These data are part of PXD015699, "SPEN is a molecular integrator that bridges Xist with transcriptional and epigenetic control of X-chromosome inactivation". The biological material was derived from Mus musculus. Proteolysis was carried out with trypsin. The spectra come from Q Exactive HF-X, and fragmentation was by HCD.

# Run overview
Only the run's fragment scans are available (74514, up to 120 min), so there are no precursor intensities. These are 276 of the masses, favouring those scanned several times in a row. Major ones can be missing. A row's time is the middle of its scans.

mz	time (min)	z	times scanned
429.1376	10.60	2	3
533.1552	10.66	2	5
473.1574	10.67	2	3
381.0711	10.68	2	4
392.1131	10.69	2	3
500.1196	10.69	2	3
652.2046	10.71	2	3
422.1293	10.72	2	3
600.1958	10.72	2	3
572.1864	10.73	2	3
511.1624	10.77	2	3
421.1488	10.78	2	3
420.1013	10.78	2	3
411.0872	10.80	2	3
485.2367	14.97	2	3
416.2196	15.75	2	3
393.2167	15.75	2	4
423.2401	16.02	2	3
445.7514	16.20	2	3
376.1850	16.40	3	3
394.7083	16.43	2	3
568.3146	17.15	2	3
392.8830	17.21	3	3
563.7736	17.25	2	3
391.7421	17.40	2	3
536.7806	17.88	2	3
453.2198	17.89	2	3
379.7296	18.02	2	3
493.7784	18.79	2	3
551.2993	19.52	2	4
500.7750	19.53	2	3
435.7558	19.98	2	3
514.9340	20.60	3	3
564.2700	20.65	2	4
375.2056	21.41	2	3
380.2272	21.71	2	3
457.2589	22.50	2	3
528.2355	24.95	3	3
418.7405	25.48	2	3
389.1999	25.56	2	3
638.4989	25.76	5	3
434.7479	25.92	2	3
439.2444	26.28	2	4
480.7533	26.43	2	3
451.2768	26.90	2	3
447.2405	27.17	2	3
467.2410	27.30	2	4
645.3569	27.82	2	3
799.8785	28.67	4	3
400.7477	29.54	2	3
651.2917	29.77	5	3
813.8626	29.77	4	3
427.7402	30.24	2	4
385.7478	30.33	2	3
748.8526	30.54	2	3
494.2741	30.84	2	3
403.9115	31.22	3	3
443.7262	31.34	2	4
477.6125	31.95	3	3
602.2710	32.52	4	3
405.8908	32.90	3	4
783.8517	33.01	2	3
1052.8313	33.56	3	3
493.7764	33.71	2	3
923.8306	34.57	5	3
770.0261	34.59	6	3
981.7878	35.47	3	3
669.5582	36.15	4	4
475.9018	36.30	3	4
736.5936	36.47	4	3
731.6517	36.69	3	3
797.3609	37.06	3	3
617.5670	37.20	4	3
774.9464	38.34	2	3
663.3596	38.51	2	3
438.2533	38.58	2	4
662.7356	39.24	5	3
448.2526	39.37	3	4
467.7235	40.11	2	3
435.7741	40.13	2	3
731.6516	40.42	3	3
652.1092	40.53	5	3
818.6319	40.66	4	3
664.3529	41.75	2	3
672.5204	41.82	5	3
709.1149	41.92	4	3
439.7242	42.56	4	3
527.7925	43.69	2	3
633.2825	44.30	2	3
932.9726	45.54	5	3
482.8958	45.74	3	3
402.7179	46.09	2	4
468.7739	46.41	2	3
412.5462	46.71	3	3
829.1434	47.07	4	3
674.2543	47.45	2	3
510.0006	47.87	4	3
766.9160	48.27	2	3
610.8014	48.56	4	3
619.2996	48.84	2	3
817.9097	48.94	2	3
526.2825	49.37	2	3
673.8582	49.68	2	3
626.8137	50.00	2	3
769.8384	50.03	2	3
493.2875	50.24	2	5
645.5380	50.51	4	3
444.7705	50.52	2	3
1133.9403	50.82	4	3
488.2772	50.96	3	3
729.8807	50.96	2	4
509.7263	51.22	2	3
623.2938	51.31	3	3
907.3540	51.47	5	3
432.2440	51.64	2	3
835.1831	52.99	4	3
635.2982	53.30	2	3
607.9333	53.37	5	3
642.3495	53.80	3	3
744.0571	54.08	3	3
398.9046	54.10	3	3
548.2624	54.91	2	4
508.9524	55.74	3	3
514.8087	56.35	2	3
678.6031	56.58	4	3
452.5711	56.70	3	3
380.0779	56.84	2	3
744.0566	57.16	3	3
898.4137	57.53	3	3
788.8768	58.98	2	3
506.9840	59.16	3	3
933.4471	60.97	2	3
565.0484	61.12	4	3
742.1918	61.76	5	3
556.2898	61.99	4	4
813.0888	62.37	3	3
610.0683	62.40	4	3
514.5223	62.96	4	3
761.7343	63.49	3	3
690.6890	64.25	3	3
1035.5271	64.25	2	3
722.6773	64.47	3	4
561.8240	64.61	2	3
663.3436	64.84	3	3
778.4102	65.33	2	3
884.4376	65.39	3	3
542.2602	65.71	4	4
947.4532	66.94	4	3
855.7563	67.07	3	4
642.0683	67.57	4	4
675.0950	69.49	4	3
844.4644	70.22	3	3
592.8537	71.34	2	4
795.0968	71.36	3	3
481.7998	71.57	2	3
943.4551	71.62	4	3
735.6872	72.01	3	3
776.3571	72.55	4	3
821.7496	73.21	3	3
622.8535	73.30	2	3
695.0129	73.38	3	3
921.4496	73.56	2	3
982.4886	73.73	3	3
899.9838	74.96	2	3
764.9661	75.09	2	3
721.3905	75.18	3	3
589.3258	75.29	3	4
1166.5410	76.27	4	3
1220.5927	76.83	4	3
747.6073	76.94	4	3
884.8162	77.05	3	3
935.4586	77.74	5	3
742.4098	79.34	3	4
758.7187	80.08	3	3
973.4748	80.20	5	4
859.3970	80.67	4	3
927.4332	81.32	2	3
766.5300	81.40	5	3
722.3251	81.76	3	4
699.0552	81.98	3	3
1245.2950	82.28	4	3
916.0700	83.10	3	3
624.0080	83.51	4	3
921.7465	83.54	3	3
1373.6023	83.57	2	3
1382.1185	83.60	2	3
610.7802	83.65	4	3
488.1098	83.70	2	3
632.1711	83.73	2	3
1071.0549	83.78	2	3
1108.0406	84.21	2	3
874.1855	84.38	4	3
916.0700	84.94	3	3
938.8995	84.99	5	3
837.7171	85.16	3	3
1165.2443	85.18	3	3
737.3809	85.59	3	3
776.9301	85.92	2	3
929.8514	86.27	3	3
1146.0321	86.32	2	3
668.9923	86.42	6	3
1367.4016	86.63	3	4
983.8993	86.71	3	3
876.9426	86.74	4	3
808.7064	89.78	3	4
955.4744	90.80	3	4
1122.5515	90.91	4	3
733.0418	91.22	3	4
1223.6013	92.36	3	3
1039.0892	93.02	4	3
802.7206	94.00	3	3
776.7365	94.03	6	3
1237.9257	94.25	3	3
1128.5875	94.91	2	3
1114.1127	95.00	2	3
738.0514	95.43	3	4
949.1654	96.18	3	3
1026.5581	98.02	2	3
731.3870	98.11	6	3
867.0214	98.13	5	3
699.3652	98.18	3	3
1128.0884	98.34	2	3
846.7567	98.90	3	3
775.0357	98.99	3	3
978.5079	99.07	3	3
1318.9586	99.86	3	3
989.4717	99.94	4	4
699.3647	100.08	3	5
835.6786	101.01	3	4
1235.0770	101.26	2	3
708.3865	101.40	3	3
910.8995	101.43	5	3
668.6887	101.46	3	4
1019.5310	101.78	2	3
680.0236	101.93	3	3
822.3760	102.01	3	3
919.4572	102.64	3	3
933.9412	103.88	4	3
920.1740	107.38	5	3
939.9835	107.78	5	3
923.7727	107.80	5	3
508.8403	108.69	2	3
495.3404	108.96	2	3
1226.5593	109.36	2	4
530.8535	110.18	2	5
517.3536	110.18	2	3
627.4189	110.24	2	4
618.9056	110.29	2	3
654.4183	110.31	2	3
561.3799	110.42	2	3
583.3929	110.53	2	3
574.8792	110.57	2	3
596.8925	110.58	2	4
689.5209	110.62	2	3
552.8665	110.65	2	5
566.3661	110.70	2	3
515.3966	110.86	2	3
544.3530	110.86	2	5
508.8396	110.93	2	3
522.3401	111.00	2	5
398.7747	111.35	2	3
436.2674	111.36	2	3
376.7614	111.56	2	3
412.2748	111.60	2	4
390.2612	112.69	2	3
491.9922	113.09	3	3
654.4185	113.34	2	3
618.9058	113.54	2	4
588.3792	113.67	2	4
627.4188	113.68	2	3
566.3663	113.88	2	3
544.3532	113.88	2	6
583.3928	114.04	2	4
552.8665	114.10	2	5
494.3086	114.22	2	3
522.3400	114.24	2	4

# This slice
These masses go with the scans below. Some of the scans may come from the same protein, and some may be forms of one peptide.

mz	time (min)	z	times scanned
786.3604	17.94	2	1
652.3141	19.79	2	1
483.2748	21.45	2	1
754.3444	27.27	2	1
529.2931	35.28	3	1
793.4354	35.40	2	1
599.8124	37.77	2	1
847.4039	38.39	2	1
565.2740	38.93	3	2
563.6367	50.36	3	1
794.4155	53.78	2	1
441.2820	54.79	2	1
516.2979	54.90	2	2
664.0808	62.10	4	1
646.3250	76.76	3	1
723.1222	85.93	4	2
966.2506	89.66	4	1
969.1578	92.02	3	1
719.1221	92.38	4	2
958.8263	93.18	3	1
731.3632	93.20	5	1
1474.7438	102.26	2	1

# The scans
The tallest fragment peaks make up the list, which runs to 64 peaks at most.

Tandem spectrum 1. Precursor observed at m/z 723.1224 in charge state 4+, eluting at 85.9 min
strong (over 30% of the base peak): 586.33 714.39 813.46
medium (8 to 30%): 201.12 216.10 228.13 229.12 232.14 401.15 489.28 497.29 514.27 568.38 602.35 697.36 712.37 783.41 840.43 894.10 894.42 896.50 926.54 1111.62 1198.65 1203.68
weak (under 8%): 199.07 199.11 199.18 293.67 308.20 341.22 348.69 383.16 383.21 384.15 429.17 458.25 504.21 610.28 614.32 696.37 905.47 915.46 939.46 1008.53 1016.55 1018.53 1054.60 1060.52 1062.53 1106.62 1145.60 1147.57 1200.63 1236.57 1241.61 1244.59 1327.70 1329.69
Match: VEVPGTFVGPPSM[Oxidation]PSGMPPLLASQPQPR
Match probability: 0.45
Close rivals: VEVPGTFVGPPSMPSGM[Oxidation]PPLLASQPQPR [0.40]
Labelled peaks (first sequence): 497.29 y(4), 712.37 y(6), 783.41 y(7), 896.50 y(8), 1106.62 y(10), 1203.68 y(11), 602.35 y(11)++, 696.37 y(13)++, 905.47 y(17)++, 229.12 b(2), 201.12 a(2)

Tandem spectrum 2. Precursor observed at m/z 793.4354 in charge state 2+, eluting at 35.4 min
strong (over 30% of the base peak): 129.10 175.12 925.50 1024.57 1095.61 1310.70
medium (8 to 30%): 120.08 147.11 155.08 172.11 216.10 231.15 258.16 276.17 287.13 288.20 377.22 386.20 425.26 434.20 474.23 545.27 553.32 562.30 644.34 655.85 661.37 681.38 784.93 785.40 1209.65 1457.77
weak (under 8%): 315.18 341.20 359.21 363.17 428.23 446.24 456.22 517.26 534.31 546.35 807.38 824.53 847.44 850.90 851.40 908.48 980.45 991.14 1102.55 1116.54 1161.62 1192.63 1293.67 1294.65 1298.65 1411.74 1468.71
Match: KFTNAVMLQQHIR
Match probability: 0.99
Labelled peaks: 175.12 y(1), 288.20 y(2), 425.26 y(3), 553.32 y(4), 681.38 y(5), 925.50 y(7), 1024.57 y(8), 1095.61 y(9), 1209.65 y(10), 1310.70 y(11), 655.85 y(11)++, 1457.77 y(12), 276.17 b(2), 377.22 b(3), 562.30 b(5), 661.37 b(6), 1161.62 b(10), 1411.74 b(12), 908.48 y(7)-NH3, 1192.63 y(10)-NH3, 1293.67 y(11)-NH3, 258.16 b(2)-H2O, 359.21 b(3)-H2O, 474.23 b(4)-NH3, 545.27 b(5)-NH3, 644.34 b(6)-NH3, 534.31 a(5), 784.93 prec-NH3++, 216.10 int(TN), 287.13 int(TNA), 363.17 int(FTN), 386.20 int(TNAV), 434.20 int(FTNA), 120.08 F immonium

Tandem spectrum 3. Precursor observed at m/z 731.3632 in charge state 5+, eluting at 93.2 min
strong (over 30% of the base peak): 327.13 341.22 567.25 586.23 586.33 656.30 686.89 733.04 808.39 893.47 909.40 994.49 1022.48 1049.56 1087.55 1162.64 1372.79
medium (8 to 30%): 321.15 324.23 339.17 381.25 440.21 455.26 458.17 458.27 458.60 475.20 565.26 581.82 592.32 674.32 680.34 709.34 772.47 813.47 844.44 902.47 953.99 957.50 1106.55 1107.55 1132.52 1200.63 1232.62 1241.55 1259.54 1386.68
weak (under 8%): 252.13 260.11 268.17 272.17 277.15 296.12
Match: DLMGGSLPNDMQPGPSPESEAGLPLLGVGMIHNPPK
Match probability: 0.90
Labelled peaks: 341.22 y(3), 455.26 y(4), 592.32 y(5), 893.47 y(8), 1049.56 y(10), 1162.64 y(11), 581.82 y(11)++, 1372.79 y(13), 686.89 y(13)++, 674.32 b(7), 1259.54 b(12), 656.30 b(7)-H2O, 252.13 int(PGP), 268.17 int(GLP), 324.23 int(LPL), 327.13 int(PND), 339.17 int(PGPS), 381.25 int(GLPL), 440.21 int(LPND), 458.17 int(PNDM), 565.26 int(PGPSPE), 586.23 int(PNDMQ)

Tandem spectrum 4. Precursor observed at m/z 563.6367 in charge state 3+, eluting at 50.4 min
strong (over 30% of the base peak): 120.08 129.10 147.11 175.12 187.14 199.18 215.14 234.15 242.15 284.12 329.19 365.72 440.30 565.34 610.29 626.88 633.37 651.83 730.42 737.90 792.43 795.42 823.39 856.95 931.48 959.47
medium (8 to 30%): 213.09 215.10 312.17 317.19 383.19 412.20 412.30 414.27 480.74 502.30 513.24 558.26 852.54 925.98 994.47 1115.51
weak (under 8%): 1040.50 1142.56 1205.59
Match: VDTEGRTSLPPTFIR
Match probability: 0.90
Labelled peaks: 175.12 y(1), 633.37 y(5), 317.19 y(5)++, 730.42 y(6), 365.72 y(6)++, 737.90 y(13)++, 795.42 y(14)++, 215.10 b(2), 959.47 b(9), 931.48 a(9), 120.08 F immonium

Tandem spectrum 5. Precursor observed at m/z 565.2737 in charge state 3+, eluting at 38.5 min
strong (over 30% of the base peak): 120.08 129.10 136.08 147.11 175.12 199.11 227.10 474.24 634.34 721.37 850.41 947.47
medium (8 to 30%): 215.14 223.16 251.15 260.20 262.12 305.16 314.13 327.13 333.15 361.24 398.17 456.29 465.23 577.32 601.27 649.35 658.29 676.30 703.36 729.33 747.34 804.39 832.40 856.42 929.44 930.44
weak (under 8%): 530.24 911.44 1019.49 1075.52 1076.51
Match: AGGFQGTGAPESGSETLK
Match probability: 0.99
Labelled peaks: 147.11 y(1), 260.20 y(2), 361.24 y(3), 577.32 y(5), 634.34 y(6), 721.37 y(7), 850.41 y(8), 947.47 y(9), 474.24 y(9)++, 1075.52 y(11), 333.15 b(4), 676.30 b(8), 747.34 b(9), 129.10 y(1)-H2O, 703.36 y(7)-H2O, 832.40 y(8)-H2O, 930.44 y(9)-NH3, 465.23 y(9)-H2O++, 601.27 b(7)-H2O, 658.29 b(8)-H2O, 729.33 b(9)-H2O, 305.16 a(4), 199.11 int(PE-CO), 215.14 int(TL), 227.10 int(PE), 262.12 int(GGF), 314.13 int(PES), 120.08 F immonium, 1076.51 y(11) 13C

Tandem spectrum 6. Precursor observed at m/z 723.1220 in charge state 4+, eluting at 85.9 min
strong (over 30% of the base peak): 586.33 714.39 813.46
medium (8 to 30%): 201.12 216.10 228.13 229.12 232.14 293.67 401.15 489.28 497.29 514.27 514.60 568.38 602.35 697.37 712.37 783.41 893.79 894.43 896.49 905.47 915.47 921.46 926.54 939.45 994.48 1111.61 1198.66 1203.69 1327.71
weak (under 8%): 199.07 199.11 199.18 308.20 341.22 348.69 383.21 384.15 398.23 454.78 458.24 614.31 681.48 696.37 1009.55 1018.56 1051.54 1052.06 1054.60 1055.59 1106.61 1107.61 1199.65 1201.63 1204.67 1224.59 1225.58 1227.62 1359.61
Match: VEVPGTFVGPPSM[Oxidation]PSGMPPLLASQPQPR
Match probability: 0.45
Close rivals: VEVPGTFVGPPSMPSGM[Oxidation]PPLLASQPQPR [0.40]
Labelled peaks (first sequence): 497.29 y(4), 712.37 y(6), 783.41 y(7), 896.49 y(8), 1203.69 y(11), 602.35 y(11)++, 696.37 y(13)++, 229.12 b(2), 1224.59 y(24)-NH3++, 201.12 a(2), 308.20 int(PPL)

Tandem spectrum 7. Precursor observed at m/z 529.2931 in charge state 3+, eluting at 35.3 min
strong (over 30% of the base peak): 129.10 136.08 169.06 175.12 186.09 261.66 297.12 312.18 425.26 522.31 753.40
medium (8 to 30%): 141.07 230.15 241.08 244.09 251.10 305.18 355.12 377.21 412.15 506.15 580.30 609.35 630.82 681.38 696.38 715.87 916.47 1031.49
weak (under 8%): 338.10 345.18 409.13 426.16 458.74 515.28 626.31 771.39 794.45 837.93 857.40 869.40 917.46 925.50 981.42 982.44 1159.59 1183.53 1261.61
The same neutral mass as scan 2, in a different charge state and at about the same time. The peaks in common include that scan's y(1), y(3), y(5) and y(7).
Match: KFTNAVMLQQHIR
Match probability: 0.90
Labelled peaks: 175.12 y(1), 425.26 y(3), 681.38 y(5), 794.45 y(6), 925.50 y(7)

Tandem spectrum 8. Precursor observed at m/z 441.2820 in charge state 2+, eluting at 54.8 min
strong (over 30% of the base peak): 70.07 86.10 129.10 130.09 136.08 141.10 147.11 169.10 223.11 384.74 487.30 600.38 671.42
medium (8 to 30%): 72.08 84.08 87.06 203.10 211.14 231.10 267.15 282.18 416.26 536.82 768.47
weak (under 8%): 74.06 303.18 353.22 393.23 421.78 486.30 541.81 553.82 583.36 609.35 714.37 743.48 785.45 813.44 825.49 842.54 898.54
Match: LPALALQR
Match probability: 0.99
Labelled peaks: 303.18 y(2), 416.26 y(3), 487.30 y(4), 600.38 y(5), 671.42 y(6), 768.47 y(7), 384.74 y(7)++, 211.14 b(2), 282.18 b(3), 583.36 y(5)-NH3, 141.10 int(PA-CO), 169.10 int(PA), 353.22 int(PALA), 70.07 P immonium, 86.10 L/I immonium

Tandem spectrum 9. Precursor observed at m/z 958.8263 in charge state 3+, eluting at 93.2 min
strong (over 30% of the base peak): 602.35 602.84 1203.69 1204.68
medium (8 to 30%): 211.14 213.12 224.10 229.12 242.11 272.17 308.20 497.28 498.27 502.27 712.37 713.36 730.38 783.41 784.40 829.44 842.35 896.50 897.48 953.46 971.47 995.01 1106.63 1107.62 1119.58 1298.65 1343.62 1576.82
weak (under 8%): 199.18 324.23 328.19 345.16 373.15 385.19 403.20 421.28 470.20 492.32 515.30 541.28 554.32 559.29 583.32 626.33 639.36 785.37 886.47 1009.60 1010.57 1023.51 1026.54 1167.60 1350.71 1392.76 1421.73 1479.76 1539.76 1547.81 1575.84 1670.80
Match: VEVPGTFVGPPSMPSGMPPLLASQ[Deamidated]PQPR
Match probability: 0.90
Close rivals: VEVPGTFVGPPSMPSGMPPLLASQPQ[Deamidated]PR [0.10]
Labelled peaks (first sequence): 272.17 y(2), 497.28 y(4), 626.33 y(5), 713.36 y(6), 784.40 y(7), 897.48 y(8), 1010.57 y(9), 1107.62 y(10), 554.32 y(10)++, 1204.68 y(11), 602.84 y(11)++, 1479.76 y(14), 1576.82 y(15), 995.01 y(19)++, 1023.51 y(20)++, 229.12 b(2), 328.19 b(3), 583.32 b(6), 730.38 b(7), 829.44 b(8), 886.47 b(9), 1167.60 b(12), 1298.65 b(13), 1539.76 b(16), 1670.80 b(17), 712.37 b(7)-H2O, 211.14 int(PL), 224.10 int(PSG-H2O), 242.11 int(PSG), 308.20 int(PPL), 324.23 int(PLL), 373.15 int(MPSG), 403.20 int(PGTF), 421.28 int(PPLL), 492.32 int(PPLLA), 502.27 int(PGTFV), 559.29 int(PGTFVG)

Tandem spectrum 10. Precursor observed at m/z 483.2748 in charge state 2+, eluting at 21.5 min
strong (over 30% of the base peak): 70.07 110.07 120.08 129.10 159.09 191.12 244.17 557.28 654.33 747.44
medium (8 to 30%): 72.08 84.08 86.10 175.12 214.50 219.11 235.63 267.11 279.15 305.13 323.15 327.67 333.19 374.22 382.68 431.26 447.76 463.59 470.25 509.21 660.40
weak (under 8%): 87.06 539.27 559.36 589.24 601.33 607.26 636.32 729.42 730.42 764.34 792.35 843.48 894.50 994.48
Match: AFSTKGNLK
Match probability: 0.99
Labelled peaks: 431.26 y(4), 559.36 y(5), 660.40 y(6), 747.44 y(7), 374.22 y(7)++, 894.50 y(8), 447.76 y(8)++, 219.11 b(2), 129.10 y(1)-H2O, 729.42 y(7)-H2O, 730.42 y(7)-NH3, 191.12 a(2), 84.08 K-NH3 immonium, 86.10 L/I immonium, 87.06 N immonium, 120.08 F immonium
Likely co-fragmented peptide: ANHEGPWPSHGTR (3+), giving 175.12 y(1), 323.15 b(3), 333.19 y(3), 470.25 y(4), 509.21 b(5), 557.28 y(5), 654.33 y(6), 792.35 b(7), 994.48 y(9)

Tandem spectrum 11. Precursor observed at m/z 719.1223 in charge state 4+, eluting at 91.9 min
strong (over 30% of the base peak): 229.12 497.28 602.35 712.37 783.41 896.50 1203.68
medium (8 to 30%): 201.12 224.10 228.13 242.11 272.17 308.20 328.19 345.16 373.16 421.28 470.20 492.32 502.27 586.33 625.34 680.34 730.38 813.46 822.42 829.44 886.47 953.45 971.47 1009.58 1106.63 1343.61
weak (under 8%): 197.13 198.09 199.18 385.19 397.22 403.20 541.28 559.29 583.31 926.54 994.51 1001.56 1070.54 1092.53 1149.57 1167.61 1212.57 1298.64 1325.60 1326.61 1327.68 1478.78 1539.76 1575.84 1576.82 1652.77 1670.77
Relative to scan 9, this peptide measures about 1.00 Da lighter. Recurring here: that scan's b(7), b(8), b(9), b(12), b(13), b(16), y(2) and y(4). Shifted by that mass: that scan's y(5) to 625.34, y(6) to 712.37, y(7) to 783.41, y(8) to 896.50, y(9) to 1009.58.
Match: VEVPGTFVGPPSMPSGMPPLLASQPQPR
Match probability: 0.99
Labelled peaks: 272.17 y(2), 497.28 y(4), 625.34 y(5), 712.37 y(6), 783.41 y(7), 896.50 y(8), 1009.58 y(9), 1106.63 y(10), 1203.68 y(11), 602.35 y(11)++, 1478.78 y(14), 1575.84 y(15), 994.51 y(19)++, 229.12 b(2), 328.19 b(3), 583.31 b(6), 730.38 b(7), 829.44 b(8), 886.47 b(9), 1167.61 b(12), 1298.64 b(13), 1539.76 b(16), 1652.77 b(17)-H2O, 201.12 a(2), 197.13 int(VP), 224.10 int(PSG-H2O), 242.11 int(PSG), 308.20 int(PPL), 373.16 int(MPSG), 403.20 int(PGTF), 421.28 int(PPLL), 470.20 int(PSGMP), 492.32 int(PPLLA), 502.27 int(PGTFV), 559.29 int(PGTFVG)

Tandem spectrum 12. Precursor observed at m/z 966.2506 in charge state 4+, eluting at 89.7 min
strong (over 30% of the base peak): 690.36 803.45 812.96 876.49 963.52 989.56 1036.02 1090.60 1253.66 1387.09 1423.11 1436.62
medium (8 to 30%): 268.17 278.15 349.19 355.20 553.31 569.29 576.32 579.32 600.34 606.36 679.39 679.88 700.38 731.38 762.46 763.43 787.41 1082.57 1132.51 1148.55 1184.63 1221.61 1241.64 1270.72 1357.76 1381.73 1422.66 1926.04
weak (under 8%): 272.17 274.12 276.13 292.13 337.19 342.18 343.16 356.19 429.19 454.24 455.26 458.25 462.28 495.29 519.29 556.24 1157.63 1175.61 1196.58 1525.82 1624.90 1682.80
Match: RAPEVFSKELLSPAVSVDPASWNQYTSVLNGGLAMK
Match probability: 0.99
Labelled peaks: 278.15 y(2), 349.19 y(3), 462.28 y(4), 519.29 y(5), 576.32 y(6), 690.36 y(7), 803.45 y(8), 989.56 y(10), 1090.60 y(11), 1253.66 y(12), 1381.73 y(13), 454.24 b(4), 553.31 b(5), 700.38 b(6), 787.41 b(7), 458.25 b(8)++, 1157.63 b(10), 579.32 b(10)++, 1270.72 b(11), 1357.76 b(12), 679.39 b(12)++, 1525.82 b(14), 763.43 b(14)++, 1624.90 b(15), 812.96 b(15)++, 1926.04 b(18), 963.52 b(18)++, 342.18 b(6)-NH3++, 1082.57 b(21)-NH3++, 1175.61 b(22)-NH3++, 268.17 int(PAV), 274.12 int(SW), 292.13 int(QY), 355.20 int(SPAV), 429.19 int(WNQ), 569.29 int(PAVSVD)
Likely co-fragmented peptide: LQNVEQLPPDEIKELCQSVMPAGIDK (3+), giving 356.19 b(3), 455.26 b(4), 600.34 y(6), 731.38 y(7), 1148.55 y(11)

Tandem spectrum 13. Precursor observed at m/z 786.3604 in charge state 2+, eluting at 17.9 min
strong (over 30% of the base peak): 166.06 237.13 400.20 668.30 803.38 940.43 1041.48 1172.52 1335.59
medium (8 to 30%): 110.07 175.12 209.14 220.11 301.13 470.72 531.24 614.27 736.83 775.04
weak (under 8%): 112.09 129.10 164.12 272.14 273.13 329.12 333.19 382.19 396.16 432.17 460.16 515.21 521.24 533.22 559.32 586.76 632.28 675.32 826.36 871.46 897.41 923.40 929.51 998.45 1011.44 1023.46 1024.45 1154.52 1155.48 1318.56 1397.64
Match: VHYMTHGANNNSAR
Match probability: 0.99
Labelled peaks: 175.12 y(1), 333.19 y(3), 675.32 y(6), 803.38 y(8), 940.43 y(9), 470.72 y(9)++, 1041.48 y(10), 521.24 y(10)++, 1172.52 y(11), 586.76 y(11)++, 1335.59 y(12), 668.30 y(12)++, 736.83 y(13)++, 237.13 b(2), 400.20 b(3), 531.24 b(4), 632.28 b(5), 826.36 b(7), 897.41 b(8), 1011.44 b(9), 923.40 y(9)-NH3, 1023.46 y(10)-H2O, 1024.45 y(10)-NH3, 1318.56 y(12)-NH3, 382.19 b(3)-H2O, 614.27 b(5)-H2O, 209.14 a(2), 273.13 int(HY-CO), 301.13 int(HY), 396.16 int(YMT), 432.17 int(HYM), 533.22 int(HYMT), 110.07 H immonium, 112.09 R-NH3 immonium

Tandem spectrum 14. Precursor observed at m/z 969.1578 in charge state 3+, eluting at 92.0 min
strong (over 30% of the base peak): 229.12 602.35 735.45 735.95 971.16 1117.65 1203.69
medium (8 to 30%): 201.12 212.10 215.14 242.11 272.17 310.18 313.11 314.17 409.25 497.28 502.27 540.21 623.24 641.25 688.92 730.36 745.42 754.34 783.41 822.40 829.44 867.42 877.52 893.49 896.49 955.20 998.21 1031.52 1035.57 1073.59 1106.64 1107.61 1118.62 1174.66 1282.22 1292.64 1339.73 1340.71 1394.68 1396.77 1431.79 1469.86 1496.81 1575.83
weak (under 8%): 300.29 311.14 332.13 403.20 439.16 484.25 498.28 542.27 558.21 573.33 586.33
Against scan 11, the neutral mass is about 31.99 Da heavier. Shared peaks include that scan's b(8), y(2), y(4), y(7), y(8), y(10), y(11) and y(11)++.
Match: VEVPGTFVGPPSM[Oxidation]PSGM[Oxidation]PPLLASQPQPR
Match probability: 0.90
Labelled peaks: 272.17 y(2), 497.28 y(4), 783.41 y(7), 896.49 y(8), 1106.64 y(10), 1203.69 y(11), 602.35 y(11)++, 229.12 b(2), 829.44 b(8), 1394.68 y(27)-H2O++, 310.18 b(3)-H2O, 201.12 a(2), 242.11 int(PSG), 332.13 int(PSM[Oxidation]), 403.20 int(PGTF), 502.27 int(PGTFV)

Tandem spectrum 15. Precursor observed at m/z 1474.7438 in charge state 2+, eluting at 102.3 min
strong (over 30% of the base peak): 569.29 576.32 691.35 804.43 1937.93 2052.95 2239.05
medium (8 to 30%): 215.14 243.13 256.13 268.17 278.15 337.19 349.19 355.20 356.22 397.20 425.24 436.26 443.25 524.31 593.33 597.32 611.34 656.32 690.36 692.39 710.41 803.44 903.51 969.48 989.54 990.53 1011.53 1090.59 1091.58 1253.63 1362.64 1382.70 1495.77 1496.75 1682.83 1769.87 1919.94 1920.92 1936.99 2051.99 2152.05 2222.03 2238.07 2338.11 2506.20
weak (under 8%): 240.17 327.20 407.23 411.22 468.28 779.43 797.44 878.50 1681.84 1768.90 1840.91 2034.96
Against scan 12, this peptide measures about 913.50 Da lighter. The peaks in common include that scan's y(2), y(3) and y(6).
Match: ELLSPAVSVDPASWNQYTSVLN[Deamidated]GGLAMK
Match probability: 0.98
Labelled peaks: 278.15 y(2), 349.19 y(3), 576.32 y(6), 691.35 y(7), 804.43 y(8), 903.51 y(9), 990.53 y(10), 1091.58 y(11), 1382.70 y(13), 1496.75 y(14), 1682.83 y(15), 1769.87 y(16), 1840.91 y(17), 1937.93 y(18), 969.48 y(18)++, 2052.95 y(19), 2152.05 y(20), 2239.05 y(21), 2338.11 y(22), 2506.20 y(24), 1253.63 y(24)++, 243.13 b(2), 356.22 b(3), 443.25 b(4), 611.34 b(6), 710.41 b(7), 797.44 b(8), 1011.53 b(10), 1919.94 y(18)-H2O, 1920.92 y(18)-NH3, 2034.96 y(19)-H2O, 2222.03 y(21)-NH3, 425.24 b(4)-H2O, 593.33 b(6)-H2O, 692.39 b(7)-H2O, 779.43 b(8)-H2O, 878.50 b(9)-H2O, 1090.59 b(11)-H2O, 215.14 a(2), 256.13 int(SPA), 268.17 int(PAV), 355.20 int(SPAV), 569.29 int(PAVSVD)

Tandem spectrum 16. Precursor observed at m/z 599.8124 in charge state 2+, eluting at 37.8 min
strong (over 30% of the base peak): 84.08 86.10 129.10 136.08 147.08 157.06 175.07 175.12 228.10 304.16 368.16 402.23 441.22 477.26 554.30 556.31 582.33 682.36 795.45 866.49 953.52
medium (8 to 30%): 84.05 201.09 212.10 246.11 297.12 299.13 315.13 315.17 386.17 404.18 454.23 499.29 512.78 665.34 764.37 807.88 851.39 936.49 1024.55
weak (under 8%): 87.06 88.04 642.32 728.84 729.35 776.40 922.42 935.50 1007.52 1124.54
Match: SSASALQIHER
Match probability: 0.99
Labelled peaks: 175.12 y(1), 304.16 y(2), 441.22 y(3), 554.30 y(4), 682.36 y(5), 795.45 y(6), 866.49 y(7), 953.52 y(8), 477.26 y(8)++, 1024.55 y(9), 512.78 y(9)++, 175.07 b(2), 246.11 b(3), 404.18 b(5), 665.34 y(5)-NH3, 936.49 y(8)-NH3, 157.06 b(2)-H2O, 228.10 b(3)-H2O, 315.13 b(4)-H2O, 386.17 b(5)-H2O, 147.08 a(2), 84.05 E-H2O immonium, 86.10 L/I immonium

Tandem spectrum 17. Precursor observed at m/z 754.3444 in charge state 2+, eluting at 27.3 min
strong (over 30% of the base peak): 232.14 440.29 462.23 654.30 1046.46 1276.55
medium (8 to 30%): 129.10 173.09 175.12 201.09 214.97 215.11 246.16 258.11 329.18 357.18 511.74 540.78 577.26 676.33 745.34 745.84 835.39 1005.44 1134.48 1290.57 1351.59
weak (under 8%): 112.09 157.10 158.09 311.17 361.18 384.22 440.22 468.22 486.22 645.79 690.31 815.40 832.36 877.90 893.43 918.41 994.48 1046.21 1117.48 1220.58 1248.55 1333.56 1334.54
Match: AEGVESCRVDTEGR
Match probability: 0.99
Labelled peaks: 175.12 y(1), 232.14 y(2), 361.18 y(3), 462.23 y(4), 577.26 y(5), 676.33 y(6), 468.22 y(8)++, 511.74 y(9)++, 654.30 y(12)++, 201.09 b(2), 258.11 b(3), 357.18 b(4), 486.22 b(5), 832.36 b(8), 1046.46 b(10), 1276.55 b(12), 1333.56 b(13), 158.09 y(1)-NH3, 215.11 y(2)-NH3, 815.40 y(7)-NH3, 918.41 y(8)-NH3, 1005.44 y(9)-NH3, 1134.48 y(10)-NH3, 1290.57 y(12)-NH3, 645.79 y(12)-NH3++, 173.09 a(2), 329.18 a(4), 1248.55 a(12), 745.34 prec-H2O++, 745.84 prec-NH3++, 129.10 int(GV-CO), 157.10 int(GV), 112.09 R-NH3 immonium

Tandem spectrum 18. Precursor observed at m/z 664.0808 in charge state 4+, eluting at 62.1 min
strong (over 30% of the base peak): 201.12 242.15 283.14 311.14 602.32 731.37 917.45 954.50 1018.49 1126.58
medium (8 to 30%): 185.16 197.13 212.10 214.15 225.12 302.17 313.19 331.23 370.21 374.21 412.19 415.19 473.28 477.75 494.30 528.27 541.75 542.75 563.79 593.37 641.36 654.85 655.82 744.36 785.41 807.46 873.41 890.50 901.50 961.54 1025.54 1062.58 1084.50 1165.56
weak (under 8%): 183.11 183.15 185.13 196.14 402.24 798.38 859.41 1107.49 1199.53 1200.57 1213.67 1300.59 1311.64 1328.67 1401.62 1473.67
Match: LQQLVENIDKATTDPNECLICHR
Match probability: 0.99
Labelled peaks: 415.19 y(3), 528.27 y(4), 641.36 y(5), 744.36 y(6), 873.41 y(7), 1084.50 y(9), 542.75 y(9)++, 1199.53 y(10), 1300.59 y(11), 1401.62 y(12), 242.15 b(2), 370.21 b(3), 785.41 b(14)++, 225.12 b(2)-NH3, 214.15 a(2)
Likely co-fragmented peptide: TVTAM[Oxidation]DVVYALK (2+), giving 201.12 b(2), 302.17 b(3), 331.23 y(3), 494.30 y(4), 593.37 y(5), 807.46 y(7), 954.50 y(8), 1025.54 y(9), 1126.58 y(10)

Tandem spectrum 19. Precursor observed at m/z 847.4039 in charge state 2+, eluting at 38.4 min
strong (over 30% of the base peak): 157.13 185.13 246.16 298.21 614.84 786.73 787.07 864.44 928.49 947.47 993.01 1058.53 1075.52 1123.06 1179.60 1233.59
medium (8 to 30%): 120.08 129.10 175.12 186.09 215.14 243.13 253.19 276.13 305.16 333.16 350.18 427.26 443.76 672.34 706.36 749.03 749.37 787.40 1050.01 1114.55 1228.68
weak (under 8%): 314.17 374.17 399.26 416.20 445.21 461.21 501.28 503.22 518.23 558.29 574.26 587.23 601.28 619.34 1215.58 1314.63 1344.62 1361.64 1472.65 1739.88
Same neutral mass as scan 5, at another charge and at about the same time. Recurring here: scan 5's b(4), y(9) and y(11).
Match: AGGFQGTGAPESGSETLK
Match probability: 0.90
Labelled peaks: 947.47 y(9), 1075.52 y(11), 1233.59 y(13), 186.09 b(3), 333.16 b(4), 461.21 b(5), 518.23 b(6), 129.10 y(1)-H2O, 1215.58 y(13)-H2O, 1344.62 y(14)-NH3, 601.28 b(7)-H2O, 305.16 a(4), 120.08 F immonium

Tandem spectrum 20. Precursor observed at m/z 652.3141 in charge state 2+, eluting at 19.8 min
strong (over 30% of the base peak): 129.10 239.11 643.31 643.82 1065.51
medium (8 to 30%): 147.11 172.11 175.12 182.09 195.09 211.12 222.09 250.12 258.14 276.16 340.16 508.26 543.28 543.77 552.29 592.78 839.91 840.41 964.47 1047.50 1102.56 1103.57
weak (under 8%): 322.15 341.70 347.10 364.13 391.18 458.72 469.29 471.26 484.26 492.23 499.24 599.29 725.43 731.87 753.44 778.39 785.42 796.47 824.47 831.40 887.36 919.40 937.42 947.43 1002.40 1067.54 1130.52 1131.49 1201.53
Match: THTGERPFQCK
Match probability: 0.99
Labelled peaks: 147.11 y(1), 250.12 y(2), 964.47 y(8), 1065.51 y(9), 239.11 b(2), 340.16 b(3), 129.10 y(1)-H2O, 1047.50 y(9)-H2O, 592.78 y(10)-H2O++, 322.15 b(3)-H2O, 211.12 a(2), 643.31 prec-H2O++, 643.82 prec-H2O++ 13C

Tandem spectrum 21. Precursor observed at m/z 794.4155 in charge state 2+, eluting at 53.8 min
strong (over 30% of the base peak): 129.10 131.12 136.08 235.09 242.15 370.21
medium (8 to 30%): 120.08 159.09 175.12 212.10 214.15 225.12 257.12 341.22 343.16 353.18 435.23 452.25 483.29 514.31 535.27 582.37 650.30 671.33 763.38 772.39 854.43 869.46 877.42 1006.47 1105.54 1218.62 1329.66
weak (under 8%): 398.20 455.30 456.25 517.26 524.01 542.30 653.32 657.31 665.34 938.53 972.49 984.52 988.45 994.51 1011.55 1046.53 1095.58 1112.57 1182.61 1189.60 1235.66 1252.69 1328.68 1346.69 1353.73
Match: LQQLVENIDKATTD
Match probability: 0.99
Labelled peaks: 235.09 y(2), 535.27 y(5), 650.30 y(6), 763.38 y(7), 877.42 y(8), 1006.47 y(9), 1105.54 y(10), 1218.62 y(11), 1346.69 y(12), 242.15 b(2), 370.21 b(3), 483.29 b(4), 582.37 b(5), 938.53 b(8), 1252.69 b(11), 1353.73 b(12), 517.26 y(5)-H2O, 988.45 y(9)-H2O, 1328.68 y(12)-H2O, 1329.66 y(12)-NH3, 665.34 y(12)-NH3++, 225.12 b(2)-NH3, 353.18 b(3)-NH3, 1235.66 b(11)-NH3, 214.15 a(2), 455.30 a(4), 257.12 int(QQ), 341.22 int(QLV), 343.16 int(VEN), 456.25 int(LVEN)

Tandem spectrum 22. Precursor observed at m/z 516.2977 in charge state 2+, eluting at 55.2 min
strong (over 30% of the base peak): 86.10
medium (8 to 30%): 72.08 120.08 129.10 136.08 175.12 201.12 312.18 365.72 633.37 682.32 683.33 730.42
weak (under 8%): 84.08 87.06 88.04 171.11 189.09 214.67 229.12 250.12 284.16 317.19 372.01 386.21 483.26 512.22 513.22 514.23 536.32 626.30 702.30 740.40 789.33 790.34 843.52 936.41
Against scan 4, this peptide measures about 657.31 Da lighter. Recurring here: scan 4's y(1), y(5), y(5)++, y(6) and y(6)++.
Match: TSLPPTFIR
Match probability: 0.99
Labelled peaks: 175.12 y(1), 536.32 y(4), 633.37 y(5), 317.19 y(5)++, 730.42 y(6), 365.72 y(6)++, 843.52 y(7), 189.09 b(2), 284.16 b(3)-H2O, 201.12 int(SL), 86.10 L/I immonium, 120.08 F immonium

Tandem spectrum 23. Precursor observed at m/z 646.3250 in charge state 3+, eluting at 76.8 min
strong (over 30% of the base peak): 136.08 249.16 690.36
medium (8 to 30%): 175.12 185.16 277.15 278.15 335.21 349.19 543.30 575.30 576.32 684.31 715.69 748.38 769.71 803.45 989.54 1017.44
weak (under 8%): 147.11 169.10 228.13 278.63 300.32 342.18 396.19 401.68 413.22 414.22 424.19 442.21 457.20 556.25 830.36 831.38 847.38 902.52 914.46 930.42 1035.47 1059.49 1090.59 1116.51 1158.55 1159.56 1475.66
Relative to scan 12, this peptide measures about 1925.02 Da lighter. Recurring here: that scan's y(2), y(3), y(6), y(7), y(8), y(10) and y(11).
Match: PASWNQYTSVLNGGLAMK
Match probability: 0.99
Labelled peaks: 147.11 y(1), 278.15 y(2), 349.19 y(3), 576.32 y(6), 690.36 y(7), 803.45 y(8), 902.52 y(9), 989.54 y(10), 1090.59 y(11), 748.38 y(14)++, 169.10 b(2), 442.21 b(4), 556.25 b(5), 684.31 b(6), 930.42 b(8)-H2O, 1017.44 b(9)-H2O, 1116.51 b(10)-H2O, 228.13 a(3), 414.22 a(4), 342.18 int(LNGG), 136.08 Y immonium

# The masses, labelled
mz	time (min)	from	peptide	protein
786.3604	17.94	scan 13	VHYMTHGANNNSAR	Sall4
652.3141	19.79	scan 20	THTGERPFQCK	Sall4
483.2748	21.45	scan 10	AFSTKGNLK	Sall4
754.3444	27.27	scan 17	AEGVESCRVDTEGR	Sall4
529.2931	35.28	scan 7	KFTNAVMLQQHIR	Sall4
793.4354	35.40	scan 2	KFTNAVMLQQHIR	Sall4
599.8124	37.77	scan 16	SSASALQIHER	Sall4 (or a close relative)
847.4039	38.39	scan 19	AGGFQGTGAPESGSETLK	Sall4
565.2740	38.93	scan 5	AGGFQGTGAPESGSETLK	Sall4
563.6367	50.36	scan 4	VDTEGRTSLPPTFIR	Sall4
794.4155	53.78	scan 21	LQQLVENIDKATTD	Sall4
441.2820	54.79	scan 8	LPALALQR	Sall4
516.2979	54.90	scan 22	TSLPPTFIR	Sall4
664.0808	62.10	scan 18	LQQLVENIDKATTDPNECLICHR	Sall4
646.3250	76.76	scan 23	PASWNQYTSVLNGGLAMK	Sall4
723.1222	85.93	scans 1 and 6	VEVPGTFVGPPSM[Oxidation]PSGMPPLLASQPQPR (site uncertain)	Sall4
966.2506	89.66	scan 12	RAPEVFSKELLSPAVSVDPASWNQYTSVLNGGLAMK	Sall4
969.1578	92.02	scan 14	VEVPGTFVGPPSM[Oxidation]PSGM[Oxidation]PPLLASQPQPR	Sall4
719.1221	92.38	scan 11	VEVPGTFVGPPSMPSGMPPLLASQPQPR	Sall4
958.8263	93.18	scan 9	VEVPGTFVGPPSMPSGMPPLLASQ[Deamidated]PQPR (site uncertain)	Sall4
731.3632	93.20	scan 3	DLMGGSLPNDMQPGPSPESEAGLPLLGVGMIHNPPK	Sall4
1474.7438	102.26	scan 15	ELLSPAVSVDPASWNQYTSVLN[Deamidated]GGLAMK	Sall4

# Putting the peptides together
- Scans 1, 2, 3, 4, 5, 6, 7, 8, 9, 10, 11, 12, 13, 14, 15, 16, 17, 18, 19, 20, 21, 22 and 23: 17 peptides of Sal-like protein 4 (Sall4, Q8BX22). These scans cover residues 504-580, 594-604, 609-617, 641-653, 745-752, 817-839, 847-874, 890-900, 925-938 and 958-993 of its 1067 residues. 1 of the peptides could also come from a close relative.